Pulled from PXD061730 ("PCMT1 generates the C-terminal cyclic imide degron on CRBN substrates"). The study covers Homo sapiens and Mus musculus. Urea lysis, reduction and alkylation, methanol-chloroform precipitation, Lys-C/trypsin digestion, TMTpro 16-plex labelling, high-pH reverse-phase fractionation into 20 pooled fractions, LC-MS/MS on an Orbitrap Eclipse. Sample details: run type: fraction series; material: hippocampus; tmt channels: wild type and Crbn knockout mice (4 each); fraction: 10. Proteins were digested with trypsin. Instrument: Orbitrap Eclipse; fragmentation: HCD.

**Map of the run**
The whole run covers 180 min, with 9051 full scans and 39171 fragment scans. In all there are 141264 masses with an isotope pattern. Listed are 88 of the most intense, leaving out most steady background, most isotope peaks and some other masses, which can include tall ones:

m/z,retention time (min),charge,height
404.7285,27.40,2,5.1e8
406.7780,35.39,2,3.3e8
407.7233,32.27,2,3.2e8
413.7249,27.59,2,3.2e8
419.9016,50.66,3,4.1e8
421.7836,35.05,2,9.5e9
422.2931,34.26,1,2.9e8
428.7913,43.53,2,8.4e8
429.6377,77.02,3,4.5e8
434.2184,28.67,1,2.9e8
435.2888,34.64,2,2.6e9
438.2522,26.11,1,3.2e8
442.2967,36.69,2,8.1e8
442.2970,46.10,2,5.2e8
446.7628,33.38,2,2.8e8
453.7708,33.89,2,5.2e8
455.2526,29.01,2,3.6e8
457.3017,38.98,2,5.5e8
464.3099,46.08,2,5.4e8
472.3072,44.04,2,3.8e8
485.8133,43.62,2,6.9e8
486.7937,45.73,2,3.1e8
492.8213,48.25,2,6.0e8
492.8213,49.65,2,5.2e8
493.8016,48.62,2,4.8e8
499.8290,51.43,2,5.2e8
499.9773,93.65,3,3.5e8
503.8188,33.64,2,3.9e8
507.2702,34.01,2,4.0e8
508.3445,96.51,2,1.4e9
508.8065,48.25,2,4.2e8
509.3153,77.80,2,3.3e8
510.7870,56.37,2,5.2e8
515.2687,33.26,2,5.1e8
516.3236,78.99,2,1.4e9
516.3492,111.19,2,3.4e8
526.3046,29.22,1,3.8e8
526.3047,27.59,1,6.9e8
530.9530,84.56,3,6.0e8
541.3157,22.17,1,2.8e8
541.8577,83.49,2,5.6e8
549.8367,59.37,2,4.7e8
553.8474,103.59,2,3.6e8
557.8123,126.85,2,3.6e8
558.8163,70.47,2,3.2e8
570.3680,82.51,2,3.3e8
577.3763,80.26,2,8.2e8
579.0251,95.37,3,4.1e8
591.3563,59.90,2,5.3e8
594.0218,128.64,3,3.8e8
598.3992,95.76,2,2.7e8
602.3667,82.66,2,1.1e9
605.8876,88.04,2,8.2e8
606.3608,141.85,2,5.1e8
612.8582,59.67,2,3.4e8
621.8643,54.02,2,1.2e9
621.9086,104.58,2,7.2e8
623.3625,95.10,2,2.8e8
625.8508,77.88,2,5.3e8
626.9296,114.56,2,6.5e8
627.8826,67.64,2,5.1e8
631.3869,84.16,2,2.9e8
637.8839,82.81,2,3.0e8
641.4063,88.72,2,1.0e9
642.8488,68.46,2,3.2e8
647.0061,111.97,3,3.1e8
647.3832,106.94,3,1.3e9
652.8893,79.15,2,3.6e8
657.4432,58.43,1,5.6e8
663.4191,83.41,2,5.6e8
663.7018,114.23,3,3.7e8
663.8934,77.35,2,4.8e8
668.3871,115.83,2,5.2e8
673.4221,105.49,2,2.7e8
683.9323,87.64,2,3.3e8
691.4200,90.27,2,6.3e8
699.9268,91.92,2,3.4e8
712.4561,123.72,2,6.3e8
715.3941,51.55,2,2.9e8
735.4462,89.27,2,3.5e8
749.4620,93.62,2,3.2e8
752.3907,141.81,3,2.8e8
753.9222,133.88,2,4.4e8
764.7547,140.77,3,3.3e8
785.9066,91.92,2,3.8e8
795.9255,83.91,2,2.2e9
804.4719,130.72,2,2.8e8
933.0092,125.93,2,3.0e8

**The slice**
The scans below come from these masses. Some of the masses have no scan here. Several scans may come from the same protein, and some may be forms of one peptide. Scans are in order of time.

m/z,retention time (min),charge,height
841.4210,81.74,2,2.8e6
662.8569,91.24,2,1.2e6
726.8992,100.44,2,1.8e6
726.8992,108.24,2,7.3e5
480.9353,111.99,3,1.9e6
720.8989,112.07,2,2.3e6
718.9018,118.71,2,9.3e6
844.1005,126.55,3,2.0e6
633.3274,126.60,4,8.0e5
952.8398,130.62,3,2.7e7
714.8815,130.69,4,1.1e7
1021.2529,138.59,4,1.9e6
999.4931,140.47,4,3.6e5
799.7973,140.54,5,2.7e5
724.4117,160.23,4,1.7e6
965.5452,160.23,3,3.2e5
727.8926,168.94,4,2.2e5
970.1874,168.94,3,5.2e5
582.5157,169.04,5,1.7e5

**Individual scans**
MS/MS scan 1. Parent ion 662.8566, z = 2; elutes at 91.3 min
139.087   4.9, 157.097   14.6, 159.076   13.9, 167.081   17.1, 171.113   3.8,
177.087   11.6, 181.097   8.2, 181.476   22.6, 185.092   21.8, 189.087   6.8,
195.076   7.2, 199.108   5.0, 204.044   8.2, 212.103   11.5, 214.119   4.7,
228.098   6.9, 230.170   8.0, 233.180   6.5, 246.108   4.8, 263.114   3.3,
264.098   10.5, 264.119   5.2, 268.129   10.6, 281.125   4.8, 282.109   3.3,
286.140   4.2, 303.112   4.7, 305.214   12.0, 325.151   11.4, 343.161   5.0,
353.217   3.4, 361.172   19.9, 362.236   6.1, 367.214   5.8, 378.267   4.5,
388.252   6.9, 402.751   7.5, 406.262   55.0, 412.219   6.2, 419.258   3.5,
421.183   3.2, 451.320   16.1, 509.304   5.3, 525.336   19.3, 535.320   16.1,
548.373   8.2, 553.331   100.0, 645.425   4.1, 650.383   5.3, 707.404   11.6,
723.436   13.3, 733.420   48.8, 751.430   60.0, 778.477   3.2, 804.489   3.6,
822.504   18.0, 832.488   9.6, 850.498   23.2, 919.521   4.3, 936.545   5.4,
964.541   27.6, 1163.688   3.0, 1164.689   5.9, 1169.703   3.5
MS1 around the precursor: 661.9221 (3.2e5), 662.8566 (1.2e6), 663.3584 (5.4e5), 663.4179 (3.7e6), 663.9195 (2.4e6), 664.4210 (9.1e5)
Putative peptide: (+304.21)-TFPTVNPSTG
ID confidence: 99%
Alternative assignments: none found
Labelled peaks:
177.087  y2
264.119  y3
361.172  y4
406.262  b1
553.331  b2
650.383  b3
751.430  b4
850.498  b5
964.541  b6
159.076  y2-H2O
246.108  y3-H2O
343.161  y4-H2O
535.320  b2-H2O
733.420  b4-H2O
832.488  b5-H2O
378.267  a1
525.336  a2
723.436  a4
822.504  a5
936.545  a6
157.097  PS-CO internal
167.081  PS-H2O internal
171.113  PT-CO internal
181.097  PT-H2O internal
185.092  PS internal
189.087  ST internal
199.108  PT internal
212.103  NP internal
214.119  VN internal
268.129  PST-H2O internal
286.140  PST internal
412.219  PTVN internal
305.214  intact tag

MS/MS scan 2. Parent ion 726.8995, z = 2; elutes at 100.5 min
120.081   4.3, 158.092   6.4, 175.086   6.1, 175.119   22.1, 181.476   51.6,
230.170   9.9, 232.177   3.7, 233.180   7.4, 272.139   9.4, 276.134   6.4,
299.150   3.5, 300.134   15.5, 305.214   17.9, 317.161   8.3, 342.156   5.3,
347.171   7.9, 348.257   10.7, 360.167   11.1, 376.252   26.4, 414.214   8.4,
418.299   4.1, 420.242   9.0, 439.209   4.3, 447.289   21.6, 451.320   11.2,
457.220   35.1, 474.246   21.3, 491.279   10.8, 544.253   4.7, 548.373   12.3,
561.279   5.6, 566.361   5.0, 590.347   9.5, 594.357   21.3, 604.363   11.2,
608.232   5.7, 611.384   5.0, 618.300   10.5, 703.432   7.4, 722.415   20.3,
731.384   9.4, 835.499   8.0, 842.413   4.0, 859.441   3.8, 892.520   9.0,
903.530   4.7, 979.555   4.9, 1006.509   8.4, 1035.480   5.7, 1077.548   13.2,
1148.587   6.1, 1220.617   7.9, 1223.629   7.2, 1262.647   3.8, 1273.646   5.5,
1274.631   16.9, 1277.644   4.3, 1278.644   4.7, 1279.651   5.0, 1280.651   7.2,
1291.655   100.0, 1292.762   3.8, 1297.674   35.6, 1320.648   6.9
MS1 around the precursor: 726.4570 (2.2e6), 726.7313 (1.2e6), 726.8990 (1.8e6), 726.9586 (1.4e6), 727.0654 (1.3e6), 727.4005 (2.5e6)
Putative peptide: (+304.21)-AAFQLGSPW(+15.99)R
ID confidence: 75%
Alternative assignments: none of these - 25%
Labelled peaks:
175.119  y1
474.246  y3
561.279  y4
618.300  y5
731.384  y6
859.441  y7
1006.509  y8
1077.548  y9
376.252  b1
447.289  b2
594.357  b3
722.415  b4
835.499  b5
892.520  b6
979.555  b7
158.092  y1-NH3
360.167  y2-NH3
457.220  y3-NH3
544.253  y4-NH3
842.413  y7-NH3
348.257  a1
566.361  a3
347.171  AFQ internal
120.081  immonium F
305.214  intact tag

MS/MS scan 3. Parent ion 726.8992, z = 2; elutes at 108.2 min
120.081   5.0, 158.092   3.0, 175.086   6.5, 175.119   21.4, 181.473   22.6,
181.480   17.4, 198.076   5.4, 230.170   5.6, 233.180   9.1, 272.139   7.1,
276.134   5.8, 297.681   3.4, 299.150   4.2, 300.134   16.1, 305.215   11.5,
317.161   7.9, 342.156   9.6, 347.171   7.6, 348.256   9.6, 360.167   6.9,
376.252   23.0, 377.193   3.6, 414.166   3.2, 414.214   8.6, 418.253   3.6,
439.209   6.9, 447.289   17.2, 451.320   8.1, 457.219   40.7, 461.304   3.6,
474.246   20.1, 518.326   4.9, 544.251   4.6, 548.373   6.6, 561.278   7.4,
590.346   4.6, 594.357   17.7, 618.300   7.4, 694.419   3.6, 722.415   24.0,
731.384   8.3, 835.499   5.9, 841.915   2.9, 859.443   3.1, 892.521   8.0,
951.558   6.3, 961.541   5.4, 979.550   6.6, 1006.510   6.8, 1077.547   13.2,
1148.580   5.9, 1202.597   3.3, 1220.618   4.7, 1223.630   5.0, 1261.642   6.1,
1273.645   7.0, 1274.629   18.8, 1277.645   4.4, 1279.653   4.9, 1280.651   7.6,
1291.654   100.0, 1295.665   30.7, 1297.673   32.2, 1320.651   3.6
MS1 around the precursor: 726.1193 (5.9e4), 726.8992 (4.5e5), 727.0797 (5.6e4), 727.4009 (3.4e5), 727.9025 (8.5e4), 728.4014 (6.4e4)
Putative peptide: (+304.21)-AAFQLGSPW(+15.99)R
ID confidence: 75%
Alternative assignments: none of these - 25%
Labelled peaks:
175.119  y1
377.193  y2
474.246  y3
561.278  y4
618.300  y5
731.384  y6
859.443  y7
1006.510  y8
1077.547  y9
376.252  b1
447.289  b2
594.357  b3
722.415  b4
835.499  b5
892.521  b6
979.550  b7
158.092  y1-NH3
360.167  y2-NH3
457.219  y3-NH3
544.251  y4-NH3
961.541  b7-H2O
1261.642  b9-NH3
348.256  a1
694.419  a4
951.558  a7
347.171  AFQ internal
120.081  immonium F
305.215  intact tag

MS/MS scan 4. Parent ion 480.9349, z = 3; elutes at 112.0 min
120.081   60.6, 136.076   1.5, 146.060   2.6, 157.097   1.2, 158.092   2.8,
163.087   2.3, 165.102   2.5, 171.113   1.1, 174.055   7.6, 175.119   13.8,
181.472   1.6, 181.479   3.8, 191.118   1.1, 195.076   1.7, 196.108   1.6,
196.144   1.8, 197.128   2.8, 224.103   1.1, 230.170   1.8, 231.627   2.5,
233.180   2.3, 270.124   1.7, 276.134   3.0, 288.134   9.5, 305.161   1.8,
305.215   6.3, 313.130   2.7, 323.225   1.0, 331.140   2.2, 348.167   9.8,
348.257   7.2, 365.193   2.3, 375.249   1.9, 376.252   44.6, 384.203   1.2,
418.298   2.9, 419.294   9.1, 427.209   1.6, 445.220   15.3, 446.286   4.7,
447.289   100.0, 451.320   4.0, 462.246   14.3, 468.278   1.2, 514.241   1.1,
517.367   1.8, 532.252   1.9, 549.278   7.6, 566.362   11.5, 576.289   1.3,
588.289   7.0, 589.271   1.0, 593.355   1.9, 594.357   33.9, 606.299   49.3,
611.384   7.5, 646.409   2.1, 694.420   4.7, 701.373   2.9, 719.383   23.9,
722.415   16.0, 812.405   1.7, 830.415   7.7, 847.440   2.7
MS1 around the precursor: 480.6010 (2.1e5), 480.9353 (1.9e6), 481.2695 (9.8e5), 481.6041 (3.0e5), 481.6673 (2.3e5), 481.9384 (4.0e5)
Putative peptide: (+304.21)-AAFQLGSPW(+3.99)R
ID confidence: 90%
Alternative assignments: none found
Labelled peaks:
175.119  y1
365.193  y2
462.246  y3
231.627  y3^2+
549.278  y4
606.299  y5
719.383  y6
847.440  y7
376.252  b1
447.289  b2
594.357  b3
722.415  b4
158.092  y1-NH3
348.167  y2-NH3
445.220  y3-NH3
532.252  y4-NH3
588.289  y5-H2O
589.271  y5-NH3
701.373  y6-H2O
830.415  y7-NH3
348.257  a1
419.294  a2
566.362  a3
694.420  a4
171.113  LG internal
276.134  FQ internal
288.134  PW(+3.99) internal
120.081  immonium F
305.215  intact tag

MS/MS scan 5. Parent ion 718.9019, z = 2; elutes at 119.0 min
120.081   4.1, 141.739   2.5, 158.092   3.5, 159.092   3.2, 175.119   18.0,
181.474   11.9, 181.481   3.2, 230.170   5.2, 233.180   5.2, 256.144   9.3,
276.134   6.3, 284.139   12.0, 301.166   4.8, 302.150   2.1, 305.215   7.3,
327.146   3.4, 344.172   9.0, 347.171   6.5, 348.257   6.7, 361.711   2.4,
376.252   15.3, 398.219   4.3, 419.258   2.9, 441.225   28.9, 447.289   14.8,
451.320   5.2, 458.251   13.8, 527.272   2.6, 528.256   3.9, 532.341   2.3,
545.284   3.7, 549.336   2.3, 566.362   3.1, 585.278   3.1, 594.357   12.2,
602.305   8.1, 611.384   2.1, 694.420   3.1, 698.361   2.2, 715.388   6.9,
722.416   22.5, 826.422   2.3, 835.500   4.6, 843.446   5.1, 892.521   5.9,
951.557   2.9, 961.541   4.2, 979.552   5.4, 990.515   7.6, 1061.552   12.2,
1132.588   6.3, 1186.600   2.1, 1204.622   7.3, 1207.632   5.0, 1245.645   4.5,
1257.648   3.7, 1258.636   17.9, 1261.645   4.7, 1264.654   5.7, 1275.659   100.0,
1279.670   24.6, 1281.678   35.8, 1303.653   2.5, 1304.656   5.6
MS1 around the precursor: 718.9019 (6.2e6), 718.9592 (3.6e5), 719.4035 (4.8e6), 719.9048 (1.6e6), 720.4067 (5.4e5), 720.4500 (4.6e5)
Against scan 4, the neutral mass is about 3.99 Da lighter. The peaks in common include that scan's b1, b2, b3, b4 and y1. Shifted by that mass: scan 4's y3 to 458.251, y4 to 545.284, y5 to 602.305, y6 to 715.388, y7 to 843.446.
Putative peptide: (+304.21)-AAFQLGSPWR
ID confidence: 99%
Alternative assignments: none found
Labelled peaks:
175.119  y1
458.251  y3
545.284  y4
602.305  y5
715.388  y6
843.446  y7
990.515  y8
1061.552  y9
376.252  b1
447.289  b2
594.357  b3
722.416  b4
835.500  b5
892.521  b6
979.552  b7
158.092  y1-NH3
344.172  y2-NH3
441.225  y3-NH3
527.272  y4-H2O
528.256  y4-NH3
585.278  y5-NH3
698.361  y6-NH3
826.422  y7-NH3
961.541  b7-H2O
348.257  a1
566.362  a3
694.420  a4
951.557  a7
256.144  PW-CO internal
276.134  FQ internal
284.139  PW internal
347.171  AFQ internal
120.081  immonium F
159.092  immonium W
305.215  intact tag

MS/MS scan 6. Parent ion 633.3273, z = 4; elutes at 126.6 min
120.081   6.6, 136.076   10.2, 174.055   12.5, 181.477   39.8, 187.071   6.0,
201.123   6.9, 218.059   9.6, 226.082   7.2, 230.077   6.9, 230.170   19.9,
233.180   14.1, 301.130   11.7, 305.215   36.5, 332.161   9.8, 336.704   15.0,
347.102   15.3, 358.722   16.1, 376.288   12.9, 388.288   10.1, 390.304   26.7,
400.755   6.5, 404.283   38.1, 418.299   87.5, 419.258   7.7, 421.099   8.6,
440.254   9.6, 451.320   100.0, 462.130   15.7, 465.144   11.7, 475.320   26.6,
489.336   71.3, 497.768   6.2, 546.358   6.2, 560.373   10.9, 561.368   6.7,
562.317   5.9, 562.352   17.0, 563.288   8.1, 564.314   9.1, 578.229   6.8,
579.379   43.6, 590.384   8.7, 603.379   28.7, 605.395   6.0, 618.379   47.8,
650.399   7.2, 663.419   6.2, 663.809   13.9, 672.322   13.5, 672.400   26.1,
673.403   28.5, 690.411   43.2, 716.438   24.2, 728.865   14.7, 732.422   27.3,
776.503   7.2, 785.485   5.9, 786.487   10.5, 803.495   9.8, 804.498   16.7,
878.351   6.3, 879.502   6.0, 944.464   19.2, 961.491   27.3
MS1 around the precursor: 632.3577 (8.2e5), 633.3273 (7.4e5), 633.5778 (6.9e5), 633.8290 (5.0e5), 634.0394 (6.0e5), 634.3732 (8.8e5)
Putative peptide: (+304.21)-IAENNDLLW(+31.99)MDYHQK(+304.21)
ID confidence: 90%
Alternative assignments: none found
Labelled peaks:
451.320  y1
579.379  y2
716.438  y3
358.722  y3^2+
879.502  y4
440.254  y4^2+
497.768  y5^2+
563.288  y6^2+
672.322  y7^2+
728.865  y8^2+
418.299  b1
489.336  b2
618.379  b3
732.422  b4
961.491  b6
561.368  y2-H2O
562.352  y2-NH3
663.809  y7-NH3^2+
944.464  b6-NH3
390.304  a1
590.384  a3
230.077  ND internal
301.130  YH internal
332.161  LW(+31.99) internal
465.144  W(+31.99)MD internal
578.229  LW(+31.99)MD internal
136.076  immonium Y
305.215  intact tag

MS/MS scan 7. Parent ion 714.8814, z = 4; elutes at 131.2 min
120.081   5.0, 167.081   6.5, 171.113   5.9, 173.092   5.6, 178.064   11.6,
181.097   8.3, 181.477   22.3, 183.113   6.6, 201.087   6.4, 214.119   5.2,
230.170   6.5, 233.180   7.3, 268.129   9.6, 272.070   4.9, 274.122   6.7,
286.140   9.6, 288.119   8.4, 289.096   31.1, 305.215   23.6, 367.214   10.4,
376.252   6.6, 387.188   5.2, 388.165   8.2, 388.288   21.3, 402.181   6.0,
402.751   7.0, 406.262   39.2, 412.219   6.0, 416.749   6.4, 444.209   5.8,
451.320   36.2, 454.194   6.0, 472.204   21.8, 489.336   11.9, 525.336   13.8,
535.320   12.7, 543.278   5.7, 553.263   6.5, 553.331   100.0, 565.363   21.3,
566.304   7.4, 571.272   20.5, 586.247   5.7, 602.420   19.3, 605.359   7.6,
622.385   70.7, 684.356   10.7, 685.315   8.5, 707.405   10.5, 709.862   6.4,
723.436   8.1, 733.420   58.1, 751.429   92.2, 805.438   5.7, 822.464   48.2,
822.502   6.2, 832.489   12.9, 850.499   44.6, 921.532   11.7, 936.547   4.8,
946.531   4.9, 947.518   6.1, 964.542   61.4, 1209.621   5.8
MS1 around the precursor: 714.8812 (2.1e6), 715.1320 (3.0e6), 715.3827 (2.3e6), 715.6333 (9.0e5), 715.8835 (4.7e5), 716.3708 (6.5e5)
Against scan 1, this peptide measures about 1531.80 Da heavier. The peaks in common include scan 1's b1, b2, b4, b5 and b6.
Putative peptide: (+304.21)-TFPTVNPSTGEVIC(+57.02)QVAEGNK(+304.21)
ID confidence: 99%
Alternative assignments: none found
Labelled peaks:
451.320  y1
565.363  y2
622.385  y3
822.464  y5
921.532  y6
1209.621  y8
406.262  b1
553.331  b2
751.429  b4
850.499  b5
964.542  b6
605.359  y3-NH3
367.214  y4-H2O^2+
805.438  y5-NH3
535.320  b2-H2O
733.420  b4-H2O
832.489  b5-H2O
946.531  b6-H2O
947.518  b6-NH3
525.336  a2
723.436  a4
822.502  a5
936.547  a6
171.113  VA internal
173.092  AE-CO internal
201.087  AE internal
214.119  VN internal
268.129  PST-H2O internal
274.122  IC(+57.02) internal
286.140  PST internal
288.119  TGE internal
289.096  C(+57.02)Q internal
387.188  TGEV internal
388.165  C(+57.02)QV internal
402.181  IC(+57.02)Q internal
412.219  PTVN internal
472.204  PSTGE internal
571.272  PSTGEV internal
120.081  immonium F
305.215  intact tag

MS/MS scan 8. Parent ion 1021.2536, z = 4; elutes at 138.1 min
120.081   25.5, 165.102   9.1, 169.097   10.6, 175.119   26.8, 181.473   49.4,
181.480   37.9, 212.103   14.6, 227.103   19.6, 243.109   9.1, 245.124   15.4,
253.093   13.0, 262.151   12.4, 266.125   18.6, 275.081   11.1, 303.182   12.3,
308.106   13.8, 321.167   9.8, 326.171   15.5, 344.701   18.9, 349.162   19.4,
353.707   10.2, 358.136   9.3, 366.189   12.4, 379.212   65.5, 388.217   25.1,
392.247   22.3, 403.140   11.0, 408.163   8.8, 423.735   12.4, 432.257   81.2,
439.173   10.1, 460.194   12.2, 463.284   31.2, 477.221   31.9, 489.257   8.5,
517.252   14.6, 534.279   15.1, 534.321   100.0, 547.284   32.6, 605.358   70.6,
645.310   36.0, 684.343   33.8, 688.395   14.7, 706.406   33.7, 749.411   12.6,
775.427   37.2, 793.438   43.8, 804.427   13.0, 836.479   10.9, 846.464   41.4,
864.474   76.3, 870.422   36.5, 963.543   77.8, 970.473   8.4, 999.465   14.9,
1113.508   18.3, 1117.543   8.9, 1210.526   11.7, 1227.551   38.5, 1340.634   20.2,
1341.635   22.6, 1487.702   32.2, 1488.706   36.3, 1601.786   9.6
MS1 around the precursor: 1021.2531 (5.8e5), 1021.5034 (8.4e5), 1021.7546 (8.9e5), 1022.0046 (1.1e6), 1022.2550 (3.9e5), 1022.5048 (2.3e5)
Putative peptide: (+304.21)-SAAATSAVPAPNHQPEVFC(+57.02)NQIFINNEWHDAVSR
ID confidence: 99%
Alternative assignments: none found
Labelled peaks:
175.119  y1
262.151  y2
432.257  y4
547.284  y5
684.343  y6
870.422  y7
999.465  y8
1113.508  y9
1227.551  y10
1340.634  y11
1487.702  y12
392.247  b1
463.284  b2
534.321  b3
605.358  b4
706.406  b5
793.438  b6
864.474  b7
963.543  b8
804.427  b14^2+
245.124  y2-NH3
1210.526  y10-NH3
688.395  b5-H2O
775.427  b6-H2O
846.464  b7-H2O
836.479  a7
169.097  PA internal
212.103  PN internal
227.103  PE internal
243.109  NQ internal
253.093  HD internal
266.125  HQ internal
275.081  C(+57.02)N internal
308.106  FC(+57.02) internal
326.171  PEV internal
349.162  PNH internal
358.136  NNE internal
403.140  C(+57.02)NQ internal
439.173  WHD internal
477.221  PNHQ internal
517.252  PAPNH internal
645.310  PAPNHQ internal
120.081  immonium F
1341.635  y11 isotope
1488.706  y12 isotope

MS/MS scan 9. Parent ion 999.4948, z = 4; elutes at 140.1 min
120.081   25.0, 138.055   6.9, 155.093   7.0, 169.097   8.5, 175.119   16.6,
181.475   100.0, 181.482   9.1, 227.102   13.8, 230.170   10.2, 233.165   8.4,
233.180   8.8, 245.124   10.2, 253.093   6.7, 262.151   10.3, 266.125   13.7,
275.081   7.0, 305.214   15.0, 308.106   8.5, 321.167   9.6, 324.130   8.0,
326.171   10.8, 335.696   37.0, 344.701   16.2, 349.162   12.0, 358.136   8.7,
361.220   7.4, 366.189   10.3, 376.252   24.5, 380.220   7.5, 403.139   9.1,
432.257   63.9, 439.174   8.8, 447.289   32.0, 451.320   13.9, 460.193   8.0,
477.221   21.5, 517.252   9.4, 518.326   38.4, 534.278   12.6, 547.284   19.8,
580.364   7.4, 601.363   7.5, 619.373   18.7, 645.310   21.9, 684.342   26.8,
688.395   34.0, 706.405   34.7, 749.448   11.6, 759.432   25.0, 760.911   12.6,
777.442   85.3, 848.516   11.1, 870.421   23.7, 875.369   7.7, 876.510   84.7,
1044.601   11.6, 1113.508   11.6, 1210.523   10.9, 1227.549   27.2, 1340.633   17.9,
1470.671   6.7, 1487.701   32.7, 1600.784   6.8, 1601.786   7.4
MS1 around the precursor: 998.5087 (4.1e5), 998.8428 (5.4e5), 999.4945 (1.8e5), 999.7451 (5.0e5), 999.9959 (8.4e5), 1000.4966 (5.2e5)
Relative to scan 8, the neutral mass is about 87.04 Da lighter. The peaks in common include that scan's y4, y5, y6, y7, y9, y10, y11 and y12. Shifted by that mass: that scan's b2 to 376.252 (b1 here), b3 to 447.289 (b2 here), b4 to 518.326 (b3 here), b5 to 619.373 (b4 here), b6 to 706.405 (b5 here).
Putative peptide: (+304.21)-AAATSAVPAPNHQPEVFC(+57.02)NQIFINNEWHDAVSR
ID confidence: 99%
Alternative assignments: none found
Labelled peaks:
175.119  y1
262.151  y2
361.220  y3
432.257  y4
547.284  y5
684.342  y6
870.421  y7
1113.508  y9
1227.549  y10
1340.633  y11
1487.701  y12
1600.784  y13
376.252  b1
447.289  b2
518.326  b3
619.373  b4
706.405  b5
777.442  b6
876.510  b7
1044.601  b9
760.911  b13^2+
245.124  y2-NH3
1210.523  y10-NH3
1470.671  y12-NH3
601.363  b4-H2O
688.395  b5-H2O
759.432  b6-H2O
749.448  a6
848.516  a7
169.097  PA internal
227.102  PE internal
253.093  HD internal
266.125  HQ internal
275.081  C(+57.02)N internal
308.106  FC(+57.02) internal
324.130  HDA internal
326.171  PEV internal
349.162  PNH internal
358.136  NNE internal
403.139  C(+57.02)NQ internal
439.174  WHD internal
477.221  PNHQ internal
517.252  PAPNH internal
645.310  PAPNHQ internal
120.081  immonium F
305.214  intact tag
1601.786  y13 isotope

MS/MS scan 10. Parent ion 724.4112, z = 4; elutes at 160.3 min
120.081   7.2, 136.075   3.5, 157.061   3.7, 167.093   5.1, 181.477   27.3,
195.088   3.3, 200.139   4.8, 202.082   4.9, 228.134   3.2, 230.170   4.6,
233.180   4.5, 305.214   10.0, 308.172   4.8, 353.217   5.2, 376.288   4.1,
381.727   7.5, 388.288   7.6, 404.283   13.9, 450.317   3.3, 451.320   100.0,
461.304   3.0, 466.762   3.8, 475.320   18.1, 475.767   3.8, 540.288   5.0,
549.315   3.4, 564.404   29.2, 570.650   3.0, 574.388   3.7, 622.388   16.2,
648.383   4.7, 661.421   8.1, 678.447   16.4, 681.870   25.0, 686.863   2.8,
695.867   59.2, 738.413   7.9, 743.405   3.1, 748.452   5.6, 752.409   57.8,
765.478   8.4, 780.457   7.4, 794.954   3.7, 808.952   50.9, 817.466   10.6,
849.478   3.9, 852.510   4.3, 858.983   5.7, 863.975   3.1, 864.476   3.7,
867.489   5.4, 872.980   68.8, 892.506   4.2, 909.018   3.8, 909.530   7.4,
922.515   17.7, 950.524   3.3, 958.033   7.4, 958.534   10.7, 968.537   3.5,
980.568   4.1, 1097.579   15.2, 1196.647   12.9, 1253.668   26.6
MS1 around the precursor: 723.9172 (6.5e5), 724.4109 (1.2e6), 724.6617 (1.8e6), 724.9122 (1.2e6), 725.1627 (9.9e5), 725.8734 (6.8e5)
Putative peptide: (+304.21)-VAFTGSTEVGHLIQVAAGSSNLK(+304.21)
ID confidence: 99%
Alternative assignments: none found
Labelled peaks:
451.320  y1
564.404  y2
678.447  y3
765.478  y4
852.510  y5
909.530  y6
980.568  y7
404.283  b1
475.320  b2
622.388  b3
780.457  b5
867.489  b6
968.537  b7
1097.579  b8
1196.647  b9
1253.668  b10
695.867  b11^2+
752.409  b12^2+
808.952  b13^2+
872.980  b14^2+
922.515  b15^2+
958.033  b16^2+
661.421  y3-NH3
748.452  y4-NH3
892.506  y6-NH3
849.478  b6-H2O
950.524  b7-H2O
686.863  b11-H2O^2+
743.405  b12-H2O^2+
863.975  b14-H2O^2+
376.288  a1
167.093  GH-CO internal
195.088  GH internal
200.139  QV-CO internal
202.082  SN internal
228.134  QV internal
308.172  GHL internal
120.081  immonium F
305.214  intact tag
864.476  b14-H2O^2+ isotope
958.534  b16^2+ isotope

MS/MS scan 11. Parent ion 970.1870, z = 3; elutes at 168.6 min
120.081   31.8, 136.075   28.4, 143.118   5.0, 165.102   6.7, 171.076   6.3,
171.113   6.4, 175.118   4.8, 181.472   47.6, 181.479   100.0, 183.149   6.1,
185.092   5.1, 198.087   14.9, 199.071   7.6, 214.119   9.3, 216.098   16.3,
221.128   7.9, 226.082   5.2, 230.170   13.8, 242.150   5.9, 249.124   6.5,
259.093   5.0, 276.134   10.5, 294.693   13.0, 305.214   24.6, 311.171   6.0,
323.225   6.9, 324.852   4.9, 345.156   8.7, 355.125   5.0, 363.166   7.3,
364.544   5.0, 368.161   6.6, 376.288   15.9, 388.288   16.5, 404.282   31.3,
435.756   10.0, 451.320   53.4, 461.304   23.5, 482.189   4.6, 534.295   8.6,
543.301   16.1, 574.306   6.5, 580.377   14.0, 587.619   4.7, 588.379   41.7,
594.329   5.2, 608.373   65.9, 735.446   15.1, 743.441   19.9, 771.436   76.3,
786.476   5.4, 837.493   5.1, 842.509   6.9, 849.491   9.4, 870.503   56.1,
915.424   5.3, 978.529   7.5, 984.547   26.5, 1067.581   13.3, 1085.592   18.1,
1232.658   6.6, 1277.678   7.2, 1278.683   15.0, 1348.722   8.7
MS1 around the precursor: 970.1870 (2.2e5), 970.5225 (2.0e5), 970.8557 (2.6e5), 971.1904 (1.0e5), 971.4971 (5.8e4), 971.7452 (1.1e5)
Putative peptide: (+304.21)-VGFYVNTFQSIAGLEENFHK(+304.21)
ID confidence: 99%
Alternative assignments: none found
Labelled peaks:
451.320  y1
588.379  y2
294.693  y2^2+
735.446  y3
849.491  y4
978.529  y5
1277.678  y8
1348.722  y9
404.282  b1
461.304  b2
608.373  b3
771.436  b4
870.503  b5
984.547  b6
1085.592  b7
1232.658  b8
1067.581  b7-H2O
376.288  a1
580.377  a3
743.441  a4
842.509  a5
143.118  GL-CO internal
171.113  GL internal
198.087  NT-H2O internal
214.119  VN internal
216.098  NT internal
221.128  TF-CO internal
242.150  IAG internal
249.124  TF internal
259.093  EE internal
276.134  FQ internal
345.156  NTF-H2O internal
363.166  NTF internal
368.161  GFY internal
120.081  immonium F
136.075  immonium Y
305.214  intact tag

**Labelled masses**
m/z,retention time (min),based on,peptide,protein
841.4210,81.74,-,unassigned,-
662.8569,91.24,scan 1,(+304.21)-TFPTVNPSTG,Aldh2
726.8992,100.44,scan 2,(+304.21)-AAFQLGSPW(+15.99)R (uncertain),"Aldh2, if the peptide is right"
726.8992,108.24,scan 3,(+304.21)-AAFQLGSPW(+15.99)R (uncertain),"Aldh2, if the peptide is right"
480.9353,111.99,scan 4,(+304.21)-AAFQLGSPW(+3.99)R,Aldh2
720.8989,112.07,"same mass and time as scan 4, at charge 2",(+304.21)-AAFQLGSPW(+3.99)R,Aldh2
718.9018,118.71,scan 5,(+304.21)-AAFQLGSPWR,Aldh2
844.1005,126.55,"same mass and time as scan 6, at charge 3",(+304.21)-IAENNDLLW(+31.99)MDYHQK(+304.21),Bin1
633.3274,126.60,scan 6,(+304.21)-IAENNDLLW(+31.99)MDYHQK(+304.21),Bin1
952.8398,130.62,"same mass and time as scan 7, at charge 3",(+304.21)-TFPTVNPSTGEVIC(+57.02)QVAEGNK(+304.21),Aldh2
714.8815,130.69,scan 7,(+304.21)-TFPTVNPSTGEVIC(+57.02)QVAEGNK(+304.21),Aldh2
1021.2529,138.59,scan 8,(+304.21)-SAAATSAVPAPNHQPEVFC(+57.02)NQIFINNEWHDAVSR,Aldh2
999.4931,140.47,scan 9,(+304.21)-AAATSAVPAPNHQPEVFC(+57.02)NQIFINNEWHDAVSR,Aldh2
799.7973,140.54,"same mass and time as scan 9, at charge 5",(+304.21)-AAATSAVPAPNHQPEVFC(+57.02)NQIFINNEWHDAVSR,Aldh2
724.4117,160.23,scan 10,(+304.21)-VAFTGSTEVGHLIQVAAGSSNLK(+304.21),Aldh2
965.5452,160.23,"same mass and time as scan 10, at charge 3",(+304.21)-VAFTGSTEVGHLIQVAAGSSNLK(+304.21),Aldh2
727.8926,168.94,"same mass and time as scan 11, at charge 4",(+304.21)-VGFYVNTFQSIAGLEENFHK(+304.21),Bin1
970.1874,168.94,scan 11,(+304.21)-VGFYVNTFQSIAGLEENFHK(+304.21),Bin1
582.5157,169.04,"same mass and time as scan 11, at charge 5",(+304.21)-VGFYVNTFQSIAGLEENFHK(+304.21),Bin1

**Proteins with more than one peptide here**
- Scans 1, 4, 5, 7, 8, 9 and 10: 6 peptides of Aldehyde dehydrogenase, mitochondrial (Aldh2, P47738). These scans cover residues 20-53, 55-75, 87-96 and 260-282 of its 519 residues. Scans 2 and 3 may belong here too.
- Scans 6 and 11: 2 peptides of Myc box-dependent-interacting protein 1 (Bin1, O08539). These scans cover residues 103-117 and 235-254 of its 588 residues.